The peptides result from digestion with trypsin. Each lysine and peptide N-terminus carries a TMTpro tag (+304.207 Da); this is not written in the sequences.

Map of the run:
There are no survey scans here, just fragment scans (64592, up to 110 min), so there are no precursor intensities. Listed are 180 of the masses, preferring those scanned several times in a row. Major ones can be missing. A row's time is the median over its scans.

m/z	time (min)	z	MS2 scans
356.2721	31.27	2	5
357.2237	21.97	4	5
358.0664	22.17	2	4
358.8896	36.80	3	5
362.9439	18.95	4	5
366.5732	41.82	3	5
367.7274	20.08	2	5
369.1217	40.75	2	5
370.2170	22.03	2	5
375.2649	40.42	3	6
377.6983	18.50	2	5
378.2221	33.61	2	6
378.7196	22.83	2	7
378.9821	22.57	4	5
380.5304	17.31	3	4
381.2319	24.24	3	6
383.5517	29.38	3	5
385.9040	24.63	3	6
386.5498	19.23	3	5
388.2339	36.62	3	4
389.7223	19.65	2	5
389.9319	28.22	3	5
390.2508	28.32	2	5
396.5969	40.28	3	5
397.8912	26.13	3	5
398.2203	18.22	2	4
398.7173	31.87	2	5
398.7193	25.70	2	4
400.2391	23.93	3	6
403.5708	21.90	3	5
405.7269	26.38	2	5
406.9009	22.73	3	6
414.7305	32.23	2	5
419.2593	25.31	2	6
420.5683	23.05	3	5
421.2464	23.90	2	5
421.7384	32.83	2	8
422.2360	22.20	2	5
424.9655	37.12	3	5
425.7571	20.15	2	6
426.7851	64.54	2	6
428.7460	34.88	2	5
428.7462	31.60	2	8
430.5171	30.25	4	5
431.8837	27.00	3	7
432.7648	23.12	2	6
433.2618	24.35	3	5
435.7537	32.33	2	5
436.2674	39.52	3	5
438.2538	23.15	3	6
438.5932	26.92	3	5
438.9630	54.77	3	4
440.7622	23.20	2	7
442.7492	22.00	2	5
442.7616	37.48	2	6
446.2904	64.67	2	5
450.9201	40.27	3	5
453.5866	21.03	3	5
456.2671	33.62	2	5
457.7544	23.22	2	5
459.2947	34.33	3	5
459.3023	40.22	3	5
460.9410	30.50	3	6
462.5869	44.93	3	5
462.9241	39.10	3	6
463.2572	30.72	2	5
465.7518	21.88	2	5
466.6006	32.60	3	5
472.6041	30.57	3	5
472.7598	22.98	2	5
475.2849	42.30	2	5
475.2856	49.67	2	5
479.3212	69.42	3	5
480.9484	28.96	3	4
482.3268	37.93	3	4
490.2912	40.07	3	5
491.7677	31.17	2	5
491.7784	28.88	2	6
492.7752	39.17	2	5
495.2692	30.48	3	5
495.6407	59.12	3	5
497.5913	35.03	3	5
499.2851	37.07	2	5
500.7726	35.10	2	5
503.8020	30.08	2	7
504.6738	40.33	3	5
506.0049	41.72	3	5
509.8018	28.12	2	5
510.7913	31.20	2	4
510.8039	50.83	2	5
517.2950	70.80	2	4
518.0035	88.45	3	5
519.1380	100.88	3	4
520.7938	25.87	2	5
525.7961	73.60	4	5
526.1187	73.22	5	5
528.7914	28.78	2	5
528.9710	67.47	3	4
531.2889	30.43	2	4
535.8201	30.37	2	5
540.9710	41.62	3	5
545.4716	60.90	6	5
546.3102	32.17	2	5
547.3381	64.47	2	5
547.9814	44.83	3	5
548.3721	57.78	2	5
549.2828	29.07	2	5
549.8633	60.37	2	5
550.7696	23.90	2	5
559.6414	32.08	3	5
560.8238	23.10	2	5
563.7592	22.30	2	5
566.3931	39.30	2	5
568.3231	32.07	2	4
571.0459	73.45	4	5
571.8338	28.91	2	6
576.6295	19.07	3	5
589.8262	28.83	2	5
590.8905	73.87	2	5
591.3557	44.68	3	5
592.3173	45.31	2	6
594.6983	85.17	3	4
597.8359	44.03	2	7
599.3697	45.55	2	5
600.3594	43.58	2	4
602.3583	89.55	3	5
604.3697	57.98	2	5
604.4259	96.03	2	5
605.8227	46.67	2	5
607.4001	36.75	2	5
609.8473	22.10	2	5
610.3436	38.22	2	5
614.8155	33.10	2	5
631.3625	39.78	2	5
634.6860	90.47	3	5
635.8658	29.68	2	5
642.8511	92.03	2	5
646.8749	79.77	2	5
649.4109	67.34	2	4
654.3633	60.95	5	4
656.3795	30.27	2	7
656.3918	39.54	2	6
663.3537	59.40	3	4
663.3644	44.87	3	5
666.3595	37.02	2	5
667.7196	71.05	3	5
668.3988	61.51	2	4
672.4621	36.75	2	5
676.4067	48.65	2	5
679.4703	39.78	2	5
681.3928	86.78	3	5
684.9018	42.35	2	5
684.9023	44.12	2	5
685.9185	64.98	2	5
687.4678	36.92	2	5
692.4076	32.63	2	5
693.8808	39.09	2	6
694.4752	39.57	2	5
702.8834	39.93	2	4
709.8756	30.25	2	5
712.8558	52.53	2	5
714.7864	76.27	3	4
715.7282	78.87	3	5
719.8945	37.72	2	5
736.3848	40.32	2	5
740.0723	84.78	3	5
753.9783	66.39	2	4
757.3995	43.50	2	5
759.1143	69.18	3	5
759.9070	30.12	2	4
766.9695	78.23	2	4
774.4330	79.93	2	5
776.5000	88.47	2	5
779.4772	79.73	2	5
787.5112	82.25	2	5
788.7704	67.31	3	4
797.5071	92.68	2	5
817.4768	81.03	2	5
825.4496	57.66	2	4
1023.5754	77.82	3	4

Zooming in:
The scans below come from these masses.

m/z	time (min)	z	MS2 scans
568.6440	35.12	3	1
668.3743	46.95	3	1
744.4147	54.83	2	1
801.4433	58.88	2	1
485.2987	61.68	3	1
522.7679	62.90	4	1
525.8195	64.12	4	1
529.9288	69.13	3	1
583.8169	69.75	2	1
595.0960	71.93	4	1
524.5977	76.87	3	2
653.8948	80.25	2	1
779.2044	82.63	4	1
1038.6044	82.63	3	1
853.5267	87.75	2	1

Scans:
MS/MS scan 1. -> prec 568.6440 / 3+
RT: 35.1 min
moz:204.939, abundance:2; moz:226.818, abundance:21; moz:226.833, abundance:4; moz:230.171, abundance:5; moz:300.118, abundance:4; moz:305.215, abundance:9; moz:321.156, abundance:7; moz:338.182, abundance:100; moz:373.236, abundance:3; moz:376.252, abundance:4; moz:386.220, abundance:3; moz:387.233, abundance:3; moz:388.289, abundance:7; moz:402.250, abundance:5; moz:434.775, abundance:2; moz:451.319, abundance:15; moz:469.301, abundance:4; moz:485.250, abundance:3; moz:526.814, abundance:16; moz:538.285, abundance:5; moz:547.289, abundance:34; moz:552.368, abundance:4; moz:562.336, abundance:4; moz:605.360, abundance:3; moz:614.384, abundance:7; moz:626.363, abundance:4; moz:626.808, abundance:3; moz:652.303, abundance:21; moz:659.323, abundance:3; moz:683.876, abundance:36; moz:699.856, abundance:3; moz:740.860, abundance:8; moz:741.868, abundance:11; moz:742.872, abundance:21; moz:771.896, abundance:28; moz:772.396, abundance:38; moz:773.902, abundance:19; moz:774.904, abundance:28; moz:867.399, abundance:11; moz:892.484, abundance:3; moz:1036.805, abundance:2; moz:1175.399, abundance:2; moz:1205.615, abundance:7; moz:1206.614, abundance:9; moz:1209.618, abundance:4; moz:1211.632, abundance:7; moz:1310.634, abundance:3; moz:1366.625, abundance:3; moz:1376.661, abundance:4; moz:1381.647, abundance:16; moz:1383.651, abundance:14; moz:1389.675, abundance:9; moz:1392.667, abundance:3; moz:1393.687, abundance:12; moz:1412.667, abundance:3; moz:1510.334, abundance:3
Likeliest peptide: AKEDAQDYR
Confidence in the match: near certain, 98%
Ions assigned: 338.18: y2 | 652.30: y5 | 376.25: b1 | 469.30: b3++ | 526.81: b4++ | 562.34: b5++ | 626.36: b6++ | 683.88: b7++ | 321.16: y2-NH3 | 305.22: whole tag

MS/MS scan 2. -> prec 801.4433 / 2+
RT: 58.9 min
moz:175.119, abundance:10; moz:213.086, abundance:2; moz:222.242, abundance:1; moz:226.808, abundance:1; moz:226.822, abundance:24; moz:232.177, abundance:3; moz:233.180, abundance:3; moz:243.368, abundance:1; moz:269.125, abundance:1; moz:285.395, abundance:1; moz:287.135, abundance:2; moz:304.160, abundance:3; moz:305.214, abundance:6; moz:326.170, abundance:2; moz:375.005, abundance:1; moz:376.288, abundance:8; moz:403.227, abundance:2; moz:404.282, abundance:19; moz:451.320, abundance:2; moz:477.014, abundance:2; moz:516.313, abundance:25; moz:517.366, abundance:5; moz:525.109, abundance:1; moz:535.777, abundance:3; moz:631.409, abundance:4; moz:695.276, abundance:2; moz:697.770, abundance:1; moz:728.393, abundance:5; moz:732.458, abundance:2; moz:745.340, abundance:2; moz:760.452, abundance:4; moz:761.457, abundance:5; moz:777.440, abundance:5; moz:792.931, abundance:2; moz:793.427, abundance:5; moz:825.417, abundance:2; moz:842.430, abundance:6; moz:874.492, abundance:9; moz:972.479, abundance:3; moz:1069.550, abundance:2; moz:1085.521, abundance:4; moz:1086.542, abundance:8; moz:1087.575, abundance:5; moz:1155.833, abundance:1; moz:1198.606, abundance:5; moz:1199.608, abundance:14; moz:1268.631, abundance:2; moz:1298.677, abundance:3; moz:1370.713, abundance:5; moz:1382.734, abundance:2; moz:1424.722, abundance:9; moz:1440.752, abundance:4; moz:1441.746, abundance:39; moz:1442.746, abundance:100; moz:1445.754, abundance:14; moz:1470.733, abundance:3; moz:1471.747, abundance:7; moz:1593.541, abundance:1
Likeliest peptide: VLNENPDLVER
Confidence in the match: near certain, 99%
Ions assigned: 175.12: y1 | 304.16: y2 | 403.23: y3 | 516.31: y4 | 728.39: y6 | 842.43: y7 | 1085.52: y9 | 1198.61: y10 | 404.28: b1 | 517.37: b2 | 631.41: b3 | 760.45: b4 | 874.49: b5 | 287.14: y2-NH3 | 1069.55: b7-NH3 | 376.29: a1 | 732.46: a4 | 792.93: p-NH3++ | 326.17: internal PDL | 305.21: whole tag

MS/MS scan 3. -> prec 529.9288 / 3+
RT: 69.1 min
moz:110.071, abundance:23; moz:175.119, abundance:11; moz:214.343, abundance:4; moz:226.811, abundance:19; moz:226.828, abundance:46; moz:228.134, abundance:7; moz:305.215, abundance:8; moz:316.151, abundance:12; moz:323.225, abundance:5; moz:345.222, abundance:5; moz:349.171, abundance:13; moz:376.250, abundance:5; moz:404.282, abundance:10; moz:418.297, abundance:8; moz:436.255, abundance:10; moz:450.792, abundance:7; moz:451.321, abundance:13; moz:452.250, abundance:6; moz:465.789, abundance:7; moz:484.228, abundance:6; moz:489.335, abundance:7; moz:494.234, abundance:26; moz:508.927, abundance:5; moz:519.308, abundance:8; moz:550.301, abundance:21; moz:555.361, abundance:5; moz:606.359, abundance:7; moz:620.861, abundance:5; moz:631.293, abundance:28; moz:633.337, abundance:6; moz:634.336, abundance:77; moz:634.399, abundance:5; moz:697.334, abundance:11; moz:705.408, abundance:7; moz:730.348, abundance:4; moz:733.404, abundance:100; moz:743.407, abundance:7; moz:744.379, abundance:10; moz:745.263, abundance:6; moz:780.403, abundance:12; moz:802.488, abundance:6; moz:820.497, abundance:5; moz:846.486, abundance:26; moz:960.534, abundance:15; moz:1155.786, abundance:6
Likeliest peptide: MNM(ox)FLHGFDR
Confidence in the match: near certain, 98%
Ions assigned: 175.12: y1 | 494.23: y4 | 631.29: y5 | 316.15: y5++ | 744.38: y6 | 436.26: b1 | 550.30: b2 | 697.33: b3 | 633.34: b3-CH4SO | 780.40: b4-CH4SO | 110.07: immonium H | 305.22: whole tag

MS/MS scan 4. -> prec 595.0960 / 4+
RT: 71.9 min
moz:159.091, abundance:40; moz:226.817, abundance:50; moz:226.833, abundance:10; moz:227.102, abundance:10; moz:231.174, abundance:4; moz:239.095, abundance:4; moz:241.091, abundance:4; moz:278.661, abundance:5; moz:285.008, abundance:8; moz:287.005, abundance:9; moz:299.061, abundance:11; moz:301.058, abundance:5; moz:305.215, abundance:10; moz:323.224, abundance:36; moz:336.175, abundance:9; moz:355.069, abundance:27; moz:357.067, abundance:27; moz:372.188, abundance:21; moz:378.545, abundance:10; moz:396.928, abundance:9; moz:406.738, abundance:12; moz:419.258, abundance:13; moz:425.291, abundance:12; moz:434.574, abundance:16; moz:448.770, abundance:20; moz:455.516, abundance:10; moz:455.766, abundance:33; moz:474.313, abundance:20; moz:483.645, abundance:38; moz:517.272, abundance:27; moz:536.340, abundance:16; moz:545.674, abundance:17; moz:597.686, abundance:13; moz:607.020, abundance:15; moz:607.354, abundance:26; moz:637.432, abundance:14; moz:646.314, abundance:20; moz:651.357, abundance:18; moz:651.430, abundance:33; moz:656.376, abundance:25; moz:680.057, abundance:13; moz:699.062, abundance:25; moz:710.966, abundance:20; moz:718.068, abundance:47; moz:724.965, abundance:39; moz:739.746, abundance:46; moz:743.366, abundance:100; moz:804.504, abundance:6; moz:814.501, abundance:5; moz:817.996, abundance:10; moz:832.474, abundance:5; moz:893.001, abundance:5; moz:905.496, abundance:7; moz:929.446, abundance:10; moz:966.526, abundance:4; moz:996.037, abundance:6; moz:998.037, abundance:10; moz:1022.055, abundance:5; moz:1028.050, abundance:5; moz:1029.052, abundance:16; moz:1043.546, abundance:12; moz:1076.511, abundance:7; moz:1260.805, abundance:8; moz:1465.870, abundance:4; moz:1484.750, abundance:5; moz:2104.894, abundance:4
Likeliest peptide: RKPPTLFWPEINDR
Confidence in the match: near certain, 99%
Ions assigned: 517.27: y4 | 646.31: y5 | 743.37: y6 | 372.19: y6++ | 929.45: y7 | 1076.51: y8 | 1484.75: y12 | 396.93: b5+++ | 651.43: b6++ | 724.97: b7++ | 483.65: b7+++ | 818.00: b8++ | 545.67: b8+++ | 159.09: immonium W | 305.22: whole tag

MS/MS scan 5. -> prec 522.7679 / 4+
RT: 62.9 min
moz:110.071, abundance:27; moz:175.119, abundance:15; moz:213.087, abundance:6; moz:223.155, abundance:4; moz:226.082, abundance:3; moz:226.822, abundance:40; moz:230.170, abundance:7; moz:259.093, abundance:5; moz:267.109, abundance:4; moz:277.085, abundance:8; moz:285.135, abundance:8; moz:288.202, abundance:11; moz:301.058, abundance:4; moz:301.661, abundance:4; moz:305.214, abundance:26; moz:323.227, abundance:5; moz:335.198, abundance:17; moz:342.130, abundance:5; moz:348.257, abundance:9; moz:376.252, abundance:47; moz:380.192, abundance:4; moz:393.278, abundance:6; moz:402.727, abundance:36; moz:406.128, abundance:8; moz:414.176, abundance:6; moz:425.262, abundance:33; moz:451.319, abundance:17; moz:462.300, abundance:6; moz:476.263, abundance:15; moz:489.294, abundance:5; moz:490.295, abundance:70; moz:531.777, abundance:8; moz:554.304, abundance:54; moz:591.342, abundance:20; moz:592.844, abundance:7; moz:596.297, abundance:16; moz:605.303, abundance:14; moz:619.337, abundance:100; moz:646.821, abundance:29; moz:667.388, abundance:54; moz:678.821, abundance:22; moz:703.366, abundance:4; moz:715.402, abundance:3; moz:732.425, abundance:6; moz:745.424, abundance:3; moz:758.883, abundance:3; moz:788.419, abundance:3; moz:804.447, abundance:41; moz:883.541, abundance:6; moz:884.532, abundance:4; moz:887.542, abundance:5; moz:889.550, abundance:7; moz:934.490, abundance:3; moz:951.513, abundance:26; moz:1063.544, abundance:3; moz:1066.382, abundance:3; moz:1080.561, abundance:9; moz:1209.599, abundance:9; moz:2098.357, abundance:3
Likeliest peptide: ANELM(ox)EEFHIEHLR
Confidence in the match: near certain, 99%
Ions assigned: 175.12: y1 | 288.20: y2 | 425.26: y3 | 554.30: y4 | 667.39: y5 | 804.45: y6 | 402.73: y6++ | 951.51: y7 | 476.26: y7++ | 1080.56: y8 | 1209.60: y9 | 605.30: y9++ | 678.82: y10++ | 376.25: b1 | 490.30: b2 | 619.34: b3 | 732.43: b4 | 934.49: y7-NH3 | 531.78: y8-H2O++ | 596.30: y9-H2O++ | 646.82: y10-CH4SO++ | 348.26: a1 | 462.30: a2 | 591.34: a3 | 259.09: internal EE | 267.11: internal EH | 277.09: internal M(ox)E | 285.14: internal FH | 380.19: internal HIE | 406.13: internal M(ox)EE | 414.18: internal EFH | 110.07: immonium H | 305.21: whole tag

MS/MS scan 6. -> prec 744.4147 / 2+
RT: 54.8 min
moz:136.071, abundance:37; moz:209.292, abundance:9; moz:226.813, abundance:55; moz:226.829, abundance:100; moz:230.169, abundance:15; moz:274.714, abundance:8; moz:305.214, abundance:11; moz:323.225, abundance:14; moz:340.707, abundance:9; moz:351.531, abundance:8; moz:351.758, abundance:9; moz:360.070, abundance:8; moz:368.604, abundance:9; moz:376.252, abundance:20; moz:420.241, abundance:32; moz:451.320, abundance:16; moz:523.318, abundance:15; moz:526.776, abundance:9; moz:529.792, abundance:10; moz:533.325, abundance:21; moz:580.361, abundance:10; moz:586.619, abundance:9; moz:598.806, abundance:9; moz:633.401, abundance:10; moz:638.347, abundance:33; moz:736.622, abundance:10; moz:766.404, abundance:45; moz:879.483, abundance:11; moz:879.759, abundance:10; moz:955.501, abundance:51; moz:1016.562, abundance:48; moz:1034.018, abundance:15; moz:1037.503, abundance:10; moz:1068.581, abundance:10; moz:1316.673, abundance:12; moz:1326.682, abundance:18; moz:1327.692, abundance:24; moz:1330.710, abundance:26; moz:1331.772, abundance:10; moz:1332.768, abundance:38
Likeliest peptide: DIPDYEK
Confidence in the match: long shot, 30%
Also possible: anything else (likely, 70%)
Ions assigned: 451.32: y1 | 580.36: y2 | 955.50: y5 | 1068.58: y6 | 420.24: b1 | 533.33: b2 | 1037.50: b6 | 305.21: whole tag

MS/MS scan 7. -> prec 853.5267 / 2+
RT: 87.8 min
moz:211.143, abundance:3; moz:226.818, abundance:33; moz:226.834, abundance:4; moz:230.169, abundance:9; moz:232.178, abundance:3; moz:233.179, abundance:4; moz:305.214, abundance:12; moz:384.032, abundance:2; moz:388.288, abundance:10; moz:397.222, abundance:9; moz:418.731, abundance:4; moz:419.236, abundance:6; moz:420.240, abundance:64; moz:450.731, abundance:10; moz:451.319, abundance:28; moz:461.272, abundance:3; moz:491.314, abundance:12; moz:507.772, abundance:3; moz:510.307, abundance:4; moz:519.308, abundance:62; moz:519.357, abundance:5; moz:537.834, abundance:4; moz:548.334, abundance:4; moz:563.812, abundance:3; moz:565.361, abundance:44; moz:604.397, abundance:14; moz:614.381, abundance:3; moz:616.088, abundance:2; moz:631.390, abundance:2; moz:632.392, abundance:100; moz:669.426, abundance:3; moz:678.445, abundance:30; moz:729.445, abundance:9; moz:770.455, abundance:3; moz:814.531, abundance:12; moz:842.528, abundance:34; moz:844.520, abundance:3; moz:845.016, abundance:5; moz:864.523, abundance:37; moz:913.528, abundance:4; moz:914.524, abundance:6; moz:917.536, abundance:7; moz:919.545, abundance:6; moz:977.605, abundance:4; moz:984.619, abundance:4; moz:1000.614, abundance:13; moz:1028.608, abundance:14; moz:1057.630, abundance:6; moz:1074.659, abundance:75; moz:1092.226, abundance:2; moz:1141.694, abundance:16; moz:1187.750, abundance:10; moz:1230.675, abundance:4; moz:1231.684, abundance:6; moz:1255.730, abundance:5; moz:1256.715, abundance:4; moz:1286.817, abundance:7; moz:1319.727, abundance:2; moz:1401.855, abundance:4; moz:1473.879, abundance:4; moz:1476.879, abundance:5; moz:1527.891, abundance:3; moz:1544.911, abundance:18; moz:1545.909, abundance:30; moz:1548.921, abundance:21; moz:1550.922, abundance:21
Likeliest peptide: DVLPLWLNK
Confidence in the match: near certain, 99%
Ions assigned: 451.32: y1 | 565.36: y2 | 678.45: y3 | 864.52: y4 | 977.61: y5 | 1074.66: y6 | 537.83: y6++ | 1187.75: y7 | 1286.82: y8 | 420.24: b1 | 519.31: b2 | 632.39: b3 | 729.45: b4 | 842.53: b5 | 1028.61: b6 | 1141.69: b7 | 1255.73: b8 | 548.33: y2-NH3 | 1057.63: y6-NH3 | 614.38: b3-H2O | 491.31: a2 | 604.40: a3 | 814.53: a5 | 1000.61: a6 | 844.52: p-H2O++ | 845.02: p-NH3++ | 211.14: internal LP | 397.22: internal PLW | 510.31: internal LPLW | 305.21: whole tag

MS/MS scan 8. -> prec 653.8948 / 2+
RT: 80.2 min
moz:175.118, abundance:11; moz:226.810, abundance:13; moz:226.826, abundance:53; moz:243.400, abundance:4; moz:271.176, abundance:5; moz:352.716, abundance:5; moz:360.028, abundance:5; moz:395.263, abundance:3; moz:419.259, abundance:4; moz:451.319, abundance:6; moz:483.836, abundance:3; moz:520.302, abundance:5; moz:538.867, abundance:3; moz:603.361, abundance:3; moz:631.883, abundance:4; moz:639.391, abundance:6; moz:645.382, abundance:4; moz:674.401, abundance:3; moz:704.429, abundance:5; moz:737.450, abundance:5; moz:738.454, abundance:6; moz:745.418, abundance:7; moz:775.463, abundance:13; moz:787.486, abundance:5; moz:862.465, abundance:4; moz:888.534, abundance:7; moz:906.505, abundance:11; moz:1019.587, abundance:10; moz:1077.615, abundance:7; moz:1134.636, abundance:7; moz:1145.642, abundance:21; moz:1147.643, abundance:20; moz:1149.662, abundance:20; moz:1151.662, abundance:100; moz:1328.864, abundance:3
Likeliest peptide: NTLAAMLIR
Confidence in the match: near certain, 99%
Ions assigned: 175.12: y1 | 603.36: y5 | 674.40: y6 | 787.49: y7 | 888.53: y8 | 419.26: b1 | 520.30: b2 | 704.43: b4 | 775.46: b5 | 906.51: b6 | 1019.59: b7 | 271.18: y2-NH3 | 645.38: p-NH3++

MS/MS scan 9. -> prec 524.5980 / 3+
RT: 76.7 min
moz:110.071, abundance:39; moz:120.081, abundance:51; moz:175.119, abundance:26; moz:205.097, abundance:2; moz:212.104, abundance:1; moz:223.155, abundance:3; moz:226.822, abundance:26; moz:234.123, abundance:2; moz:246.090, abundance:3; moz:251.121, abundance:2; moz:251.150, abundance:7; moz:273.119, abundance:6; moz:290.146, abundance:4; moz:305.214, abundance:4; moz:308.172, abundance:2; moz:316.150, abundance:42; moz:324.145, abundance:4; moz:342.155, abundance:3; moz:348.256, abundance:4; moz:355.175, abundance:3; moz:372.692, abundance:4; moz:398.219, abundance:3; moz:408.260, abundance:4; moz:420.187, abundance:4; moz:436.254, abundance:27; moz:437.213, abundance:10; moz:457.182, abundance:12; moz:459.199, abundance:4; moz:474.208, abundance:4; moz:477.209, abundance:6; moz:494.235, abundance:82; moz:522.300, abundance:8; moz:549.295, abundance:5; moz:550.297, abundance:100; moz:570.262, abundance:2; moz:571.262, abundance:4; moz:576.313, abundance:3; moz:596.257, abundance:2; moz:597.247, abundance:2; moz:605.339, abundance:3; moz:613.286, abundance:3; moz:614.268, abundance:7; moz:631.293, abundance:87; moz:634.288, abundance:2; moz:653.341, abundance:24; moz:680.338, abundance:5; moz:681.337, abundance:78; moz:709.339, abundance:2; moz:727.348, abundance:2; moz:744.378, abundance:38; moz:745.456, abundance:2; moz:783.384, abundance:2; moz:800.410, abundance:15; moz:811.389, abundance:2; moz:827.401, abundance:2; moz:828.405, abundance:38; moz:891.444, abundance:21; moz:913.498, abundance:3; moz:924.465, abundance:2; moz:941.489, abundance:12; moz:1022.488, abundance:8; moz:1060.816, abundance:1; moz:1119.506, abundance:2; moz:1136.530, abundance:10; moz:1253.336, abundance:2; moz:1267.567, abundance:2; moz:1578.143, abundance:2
Against scan 3, this peptide measures about 15.99 Da lighter. Shared peaks include scan 3's b1, b2, y1, y4, y5, y5++ and y6. Shifted by that mass: scan 3's b3 to 681.34.
Likeliest peptide: MNMFLHGFDR
Confidence in the match: near certain, 99%
Ions assigned: 175.12: y1 | 290.15: y2 | 437.21: y3 | 494.24: y4 | 631.29: y5 | 316.15: y5++ | 744.38: y6 | 372.69: y6++ | 891.44: y7 | 1022.49: y8 | 1136.53: y9 | 436.25: b1 | 550.30: b2 | 681.34: b3 | 828.41: b4 | 941.49: b5 | 273.12: y2-NH3 | 420.19: y3-NH3 | 477.21: y4-NH3 | 613.29: y5-H2O | 614.27: y5-NH3 | 727.35: y6-NH3 | 1119.51: y9-NH3 | 924.47: b5-NH3 | 408.26: a1 | 522.30: a2 | 653.34: a3 | 800.41: a4 | 913.50: a5 | 205.10: internal GF | 223.16: internal LH-CO | 246.09: internal NM | 251.15: internal LH | 308.17: internal LHG | 342.16: internal HGF | 398.22: internal FLH | 457.18: internal HGFD | 110.07: immonium H | 120.08: immonium F | 305.21: whole tag

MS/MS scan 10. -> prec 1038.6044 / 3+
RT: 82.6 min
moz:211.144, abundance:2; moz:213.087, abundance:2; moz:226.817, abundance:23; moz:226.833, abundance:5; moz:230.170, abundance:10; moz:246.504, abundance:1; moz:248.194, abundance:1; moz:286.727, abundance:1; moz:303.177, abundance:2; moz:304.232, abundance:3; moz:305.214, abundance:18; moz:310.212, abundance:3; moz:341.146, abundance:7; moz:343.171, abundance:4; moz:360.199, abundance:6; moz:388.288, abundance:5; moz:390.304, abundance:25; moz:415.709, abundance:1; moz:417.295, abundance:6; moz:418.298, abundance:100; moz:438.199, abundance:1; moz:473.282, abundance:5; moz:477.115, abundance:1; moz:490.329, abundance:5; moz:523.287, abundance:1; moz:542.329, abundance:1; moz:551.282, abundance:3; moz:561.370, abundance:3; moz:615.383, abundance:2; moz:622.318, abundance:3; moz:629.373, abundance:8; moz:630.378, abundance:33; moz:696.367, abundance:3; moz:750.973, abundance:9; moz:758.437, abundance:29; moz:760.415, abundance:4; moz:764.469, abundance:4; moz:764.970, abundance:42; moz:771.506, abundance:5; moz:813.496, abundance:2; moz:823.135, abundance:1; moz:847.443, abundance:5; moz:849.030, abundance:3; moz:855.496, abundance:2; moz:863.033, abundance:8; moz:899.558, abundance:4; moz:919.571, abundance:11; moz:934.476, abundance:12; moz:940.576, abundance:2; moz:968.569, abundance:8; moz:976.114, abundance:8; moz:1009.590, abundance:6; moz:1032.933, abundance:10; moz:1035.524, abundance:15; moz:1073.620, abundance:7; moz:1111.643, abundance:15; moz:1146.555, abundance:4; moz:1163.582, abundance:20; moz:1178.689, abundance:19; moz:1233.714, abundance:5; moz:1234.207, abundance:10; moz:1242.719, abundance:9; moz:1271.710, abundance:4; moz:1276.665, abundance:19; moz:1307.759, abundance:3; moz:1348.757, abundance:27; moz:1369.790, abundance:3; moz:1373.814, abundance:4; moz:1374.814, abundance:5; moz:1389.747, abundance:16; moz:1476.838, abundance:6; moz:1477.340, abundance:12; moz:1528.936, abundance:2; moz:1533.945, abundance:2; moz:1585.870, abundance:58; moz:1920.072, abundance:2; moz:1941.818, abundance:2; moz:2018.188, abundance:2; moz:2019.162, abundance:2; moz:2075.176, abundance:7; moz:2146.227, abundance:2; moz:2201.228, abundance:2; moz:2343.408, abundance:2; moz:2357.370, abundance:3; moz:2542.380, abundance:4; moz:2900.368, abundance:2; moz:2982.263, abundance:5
Likeliest peptide: LPDQPLAGKPVLIQTSSMGVIGGAR
Confidence in the match: near certain, 99%
Ions assigned: 303.18: y3 | 360.20: y4 | 473.28: y5 | 629.37: y7 | 760.42: y8 | 847.44: y9 | 934.48: y10 | 1035.52: y11 | 1163.58: y12 | 1276.67: y13 | 1389.75: y14 | 1585.87: y16 | 2018.19: y17 | 1009.59: y17++ | 2146.23: y19 | 1073.62: y19++ | 1178.69: y21++ | 1242.72: y22++ | 1348.76: y24++ | 418.30: b1 | 630.38: b3 | 758.44: b4 | 855.50: b5 | 968.57: b6 | 1528.94: b9 | 764.97: b9++ | 813.50: b10++ | 863.03: b11++ | 919.57: b12++ | 976.11: b13++ | 343.17: y4-NH3 | 415.71: y9-NH3++ | 1146.56: y12-NH3 | 1233.71: y22-H2O++ | 1234.21: b18-H2O++ | 390.30: a1 | 940.58: a6 | 1032.93: p-NH3+++ | 211.14: internal PL | 213.09: internal PD | 310.21: internal PVL | 341.15: internal PDQ | 438.20: internal PDQP | 490.33: internal GK | 551.28: internal PDQPL | 561.37: internal AGK | 622.32: internal PDQPLA | 771.51: internal PLAGK | 305.21: whole tag

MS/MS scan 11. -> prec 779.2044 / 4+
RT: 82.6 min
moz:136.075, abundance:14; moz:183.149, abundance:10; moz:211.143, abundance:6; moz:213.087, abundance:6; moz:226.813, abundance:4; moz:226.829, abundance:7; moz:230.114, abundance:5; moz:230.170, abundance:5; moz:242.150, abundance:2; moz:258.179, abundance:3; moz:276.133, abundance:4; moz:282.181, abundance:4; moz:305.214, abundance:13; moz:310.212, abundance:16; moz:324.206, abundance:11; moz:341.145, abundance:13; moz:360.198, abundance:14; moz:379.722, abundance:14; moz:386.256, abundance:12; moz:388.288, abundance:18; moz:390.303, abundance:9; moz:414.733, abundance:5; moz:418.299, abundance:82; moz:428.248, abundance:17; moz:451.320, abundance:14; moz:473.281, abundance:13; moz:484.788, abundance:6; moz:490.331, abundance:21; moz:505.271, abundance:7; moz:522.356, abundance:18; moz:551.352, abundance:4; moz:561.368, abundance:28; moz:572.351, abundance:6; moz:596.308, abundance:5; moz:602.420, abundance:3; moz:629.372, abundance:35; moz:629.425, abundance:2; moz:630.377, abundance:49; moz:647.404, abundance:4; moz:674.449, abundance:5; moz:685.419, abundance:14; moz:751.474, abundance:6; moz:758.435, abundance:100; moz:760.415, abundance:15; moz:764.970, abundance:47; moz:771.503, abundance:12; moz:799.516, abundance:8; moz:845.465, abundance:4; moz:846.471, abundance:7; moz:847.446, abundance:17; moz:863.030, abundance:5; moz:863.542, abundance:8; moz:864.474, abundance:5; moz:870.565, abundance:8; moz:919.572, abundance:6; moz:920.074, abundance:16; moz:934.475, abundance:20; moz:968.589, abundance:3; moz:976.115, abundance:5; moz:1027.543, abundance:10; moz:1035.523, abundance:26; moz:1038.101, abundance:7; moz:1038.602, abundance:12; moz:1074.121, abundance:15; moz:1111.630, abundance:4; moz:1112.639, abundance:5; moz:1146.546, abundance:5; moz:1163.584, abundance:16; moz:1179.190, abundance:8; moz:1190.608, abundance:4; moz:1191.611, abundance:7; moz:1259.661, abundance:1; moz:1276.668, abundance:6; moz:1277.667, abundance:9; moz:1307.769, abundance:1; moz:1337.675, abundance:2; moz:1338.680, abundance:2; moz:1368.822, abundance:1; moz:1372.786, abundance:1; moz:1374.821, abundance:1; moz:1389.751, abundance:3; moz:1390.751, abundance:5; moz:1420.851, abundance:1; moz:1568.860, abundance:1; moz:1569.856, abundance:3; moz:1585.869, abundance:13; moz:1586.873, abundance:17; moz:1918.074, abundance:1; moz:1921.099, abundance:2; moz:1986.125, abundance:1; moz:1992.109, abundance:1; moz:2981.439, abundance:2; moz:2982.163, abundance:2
The same neutral mass as scan 10, in a different charge state and at about the same time. The peaks in common include scan 10's y8, y9, y10, y11, y12, y13, y14 and y16.
Likeliest peptide: LPDQPLAGKPVLIQTSSMGVIGGAR
Confidence in the match: near certain, 99%
Ions assigned: 360.20: y4 | 473.28: y5 | 572.35: y6 | 629.37: y7 | 760.42: y8 | 847.45: y9 | 934.48: y10 | 1035.52: y11 | 1163.58: y12 | 1276.67: y13 | 1389.75: y14 | 1585.87: y16 | 1038.10: y18++ | 418.30: b1 | 630.38: b3 | 758.44: b4 | 764.97: b9++ | 863.03: b11++ | 919.57: b12++ | 976.12: b13++ | 1146.55: y12-NH3 | 390.30: a1 | 1038.60: p+++ | 183.15: internal PL-CO | 211.14: internal PL | 213.09: internal PD | 230.11: internal QT | 242.15: internal IQ | 282.18: internal PLA | 310.21: internal PVL | 341.15: internal PDQ | 490.33: internal GK | 551.35: internal PVLIQ | 561.37: internal AGK | 629.43: internal KPV | 674.45: internal LAGK | 771.50: internal PLAGK | 305.21: whole tag | 1277.67: y13 isotope | 1390.75: y14 isotope | 1586.87: y16 isotope

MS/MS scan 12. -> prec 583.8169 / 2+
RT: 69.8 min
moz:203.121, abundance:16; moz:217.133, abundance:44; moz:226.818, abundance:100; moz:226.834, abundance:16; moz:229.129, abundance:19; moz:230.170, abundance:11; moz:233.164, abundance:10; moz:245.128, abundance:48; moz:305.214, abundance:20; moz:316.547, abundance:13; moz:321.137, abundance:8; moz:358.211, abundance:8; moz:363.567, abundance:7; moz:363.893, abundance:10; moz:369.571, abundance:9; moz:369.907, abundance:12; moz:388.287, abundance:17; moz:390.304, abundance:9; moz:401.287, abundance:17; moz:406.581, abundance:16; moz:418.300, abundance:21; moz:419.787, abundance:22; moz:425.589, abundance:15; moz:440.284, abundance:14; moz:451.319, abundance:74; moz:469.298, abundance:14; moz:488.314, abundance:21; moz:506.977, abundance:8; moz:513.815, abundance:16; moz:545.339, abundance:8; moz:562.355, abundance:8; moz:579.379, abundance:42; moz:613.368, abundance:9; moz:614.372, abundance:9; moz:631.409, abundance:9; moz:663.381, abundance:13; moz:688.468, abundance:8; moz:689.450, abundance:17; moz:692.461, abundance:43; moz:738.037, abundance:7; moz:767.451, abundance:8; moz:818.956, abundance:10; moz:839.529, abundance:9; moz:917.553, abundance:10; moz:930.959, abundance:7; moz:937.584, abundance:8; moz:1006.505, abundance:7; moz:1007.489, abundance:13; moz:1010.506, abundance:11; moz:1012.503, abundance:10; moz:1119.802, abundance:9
Likeliest peptide: unassigned

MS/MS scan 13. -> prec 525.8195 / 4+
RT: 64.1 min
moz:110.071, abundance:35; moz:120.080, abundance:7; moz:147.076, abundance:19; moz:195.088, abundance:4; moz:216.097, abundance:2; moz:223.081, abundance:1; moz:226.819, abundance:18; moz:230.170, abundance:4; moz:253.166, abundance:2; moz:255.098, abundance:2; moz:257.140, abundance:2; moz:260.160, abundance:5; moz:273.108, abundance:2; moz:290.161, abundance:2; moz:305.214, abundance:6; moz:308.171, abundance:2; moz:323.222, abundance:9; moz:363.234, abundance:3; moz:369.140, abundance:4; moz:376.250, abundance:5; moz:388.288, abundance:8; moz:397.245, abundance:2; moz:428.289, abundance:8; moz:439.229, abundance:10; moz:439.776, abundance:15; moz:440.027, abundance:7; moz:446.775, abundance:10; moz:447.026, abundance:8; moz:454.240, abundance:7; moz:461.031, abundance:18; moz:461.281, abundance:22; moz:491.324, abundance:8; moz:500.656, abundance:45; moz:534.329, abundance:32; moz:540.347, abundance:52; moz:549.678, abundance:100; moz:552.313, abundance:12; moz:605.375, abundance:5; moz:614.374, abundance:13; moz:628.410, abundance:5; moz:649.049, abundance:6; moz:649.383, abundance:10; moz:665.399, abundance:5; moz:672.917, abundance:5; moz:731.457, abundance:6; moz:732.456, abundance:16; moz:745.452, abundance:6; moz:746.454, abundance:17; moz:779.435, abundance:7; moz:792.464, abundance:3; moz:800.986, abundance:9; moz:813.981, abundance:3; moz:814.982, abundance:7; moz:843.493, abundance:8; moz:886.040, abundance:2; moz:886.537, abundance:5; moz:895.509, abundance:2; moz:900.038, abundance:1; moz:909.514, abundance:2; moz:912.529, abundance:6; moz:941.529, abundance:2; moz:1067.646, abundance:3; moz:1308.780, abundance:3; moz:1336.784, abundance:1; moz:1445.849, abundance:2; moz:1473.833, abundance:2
Likeliest peptide: not identified

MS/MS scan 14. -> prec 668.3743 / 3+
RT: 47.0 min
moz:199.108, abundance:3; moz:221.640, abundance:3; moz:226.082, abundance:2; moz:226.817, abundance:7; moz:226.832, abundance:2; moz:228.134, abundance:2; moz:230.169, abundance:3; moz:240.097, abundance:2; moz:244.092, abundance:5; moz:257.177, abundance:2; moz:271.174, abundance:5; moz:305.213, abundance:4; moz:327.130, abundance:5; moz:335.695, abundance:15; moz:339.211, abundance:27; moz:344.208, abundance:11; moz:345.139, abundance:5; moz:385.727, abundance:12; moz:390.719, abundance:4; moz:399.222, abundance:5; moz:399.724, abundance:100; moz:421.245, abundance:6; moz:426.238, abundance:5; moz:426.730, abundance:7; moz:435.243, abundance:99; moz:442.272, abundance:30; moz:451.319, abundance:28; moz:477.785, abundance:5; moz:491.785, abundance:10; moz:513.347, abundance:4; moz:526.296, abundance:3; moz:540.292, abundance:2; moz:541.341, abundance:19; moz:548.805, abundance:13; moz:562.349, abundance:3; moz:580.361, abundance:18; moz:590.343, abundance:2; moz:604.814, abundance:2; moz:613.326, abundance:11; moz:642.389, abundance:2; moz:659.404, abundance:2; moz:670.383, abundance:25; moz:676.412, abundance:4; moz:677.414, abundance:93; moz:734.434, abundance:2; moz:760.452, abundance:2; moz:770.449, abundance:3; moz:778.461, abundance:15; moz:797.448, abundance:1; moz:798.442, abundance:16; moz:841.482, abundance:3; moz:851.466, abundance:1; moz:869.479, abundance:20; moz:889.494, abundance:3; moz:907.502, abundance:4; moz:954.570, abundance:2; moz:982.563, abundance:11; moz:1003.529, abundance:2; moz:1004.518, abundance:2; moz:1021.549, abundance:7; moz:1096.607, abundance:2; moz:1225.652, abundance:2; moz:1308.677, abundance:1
Likeliest peptide: HVEQALNETPEK
Confidence in the match: near certain, 99%
Ions assigned: 451.32: y1 | 580.36: y2 | 677.41: y3 | 339.21: y3++ | 778.46: y4 | 907.50: y5 | 1021.55: y6 | 442.27: b1 | 221.64: b1++ | 541.34: b2 | 271.17: b2++ | 670.38: b3 | 335.70: b3++ | 798.44: b4 | 399.72: b4++ | 869.48: b5 | 435.24: b5++ | 982.56: b6 | 491.79: b6++ | 1096.61: b7 | 548.81: b7++ | 1225.65: b8 | 613.33: b8++ | 562.35: y2-H2O | 659.40: y3-H2O | 760.45: y4-H2O | 889.49: y5-H2O | 1003.53: y6-H2O | 1004.52: y6-NH3 | 390.72: b4-H2O++ | 851.47: b5-H2O | 426.24: b5-H2O++ | 426.73: b5-NH3++ | 540.29: b7-NH3++ | 604.81: b8-NH3++ | 1308.68: b9-H2O | 513.35: a2 | 642.39: a3 | 770.45: a4 | 841.48: a5 | 954.57: a6 | 199.11: internal TP | 226.08: internal NE-H2O | 228.13: internal LN | 244.09: internal NE | 327.13: internal NET-H2O | 345.14: internal NET | 305.21: whole tag

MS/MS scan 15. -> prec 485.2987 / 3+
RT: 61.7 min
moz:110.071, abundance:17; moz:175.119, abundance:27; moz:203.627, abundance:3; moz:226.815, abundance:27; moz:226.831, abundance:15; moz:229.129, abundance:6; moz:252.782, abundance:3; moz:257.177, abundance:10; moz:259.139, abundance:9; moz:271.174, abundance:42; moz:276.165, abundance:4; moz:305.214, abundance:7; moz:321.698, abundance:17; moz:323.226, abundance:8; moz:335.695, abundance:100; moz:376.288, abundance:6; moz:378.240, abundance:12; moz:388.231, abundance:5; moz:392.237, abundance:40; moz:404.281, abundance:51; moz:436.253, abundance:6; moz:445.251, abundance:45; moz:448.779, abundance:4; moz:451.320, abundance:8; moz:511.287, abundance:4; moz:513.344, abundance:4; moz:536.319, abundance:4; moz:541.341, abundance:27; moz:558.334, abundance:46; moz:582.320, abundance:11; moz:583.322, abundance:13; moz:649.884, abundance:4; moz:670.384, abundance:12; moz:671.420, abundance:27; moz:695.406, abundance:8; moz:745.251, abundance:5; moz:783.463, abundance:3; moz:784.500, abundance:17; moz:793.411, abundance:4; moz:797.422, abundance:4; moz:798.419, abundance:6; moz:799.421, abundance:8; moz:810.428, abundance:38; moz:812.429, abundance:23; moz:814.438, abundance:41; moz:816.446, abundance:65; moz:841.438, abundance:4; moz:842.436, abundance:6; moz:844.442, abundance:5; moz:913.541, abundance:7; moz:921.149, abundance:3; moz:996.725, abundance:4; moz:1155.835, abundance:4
Likeliest peptide: VHELLLGAAAR
Confidence in the match: near certain, 99%
Ions assigned: 175.12: y1 | 388.23: y4 | 445.25: y5 | 558.33: y6 | 671.42: y7 | 784.50: y8 | 913.54: y9 | 404.28: b1 | 541.34: b2 | 271.17: b2++ | 670.38: b3 | 335.70: b3++ | 783.46: b4 | 392.24: b4++ | 448.78: b5++ | 229.13: y2-NH3 | 376.29: a1 | 513.34: a2 | 110.07: immonium H | 305.21: whole tag

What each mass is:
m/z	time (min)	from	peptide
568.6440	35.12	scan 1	AKEDAQDYR
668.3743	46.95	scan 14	HVEQALNETPEK
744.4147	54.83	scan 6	DIPDYEK (only a guess)
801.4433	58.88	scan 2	VLNENPDLVER
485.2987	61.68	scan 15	VHELLLGAAAR
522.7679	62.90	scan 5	ANELM(ox)EEFHIEHLR
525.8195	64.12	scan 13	unknown
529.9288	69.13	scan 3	MNM(ox)FLHGFDR
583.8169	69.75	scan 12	unknown
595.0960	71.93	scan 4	RKPPTLFWPEINDR
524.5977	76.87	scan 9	MNMFLHGFDR
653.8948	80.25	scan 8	NTLAAMLIR
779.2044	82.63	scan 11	LPDQPLAGKPVLIQTSSMGVIGGAR
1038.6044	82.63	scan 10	LPDQPLAGKPVLIQTSSMGVIGGAR
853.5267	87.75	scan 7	DVLPLWLNK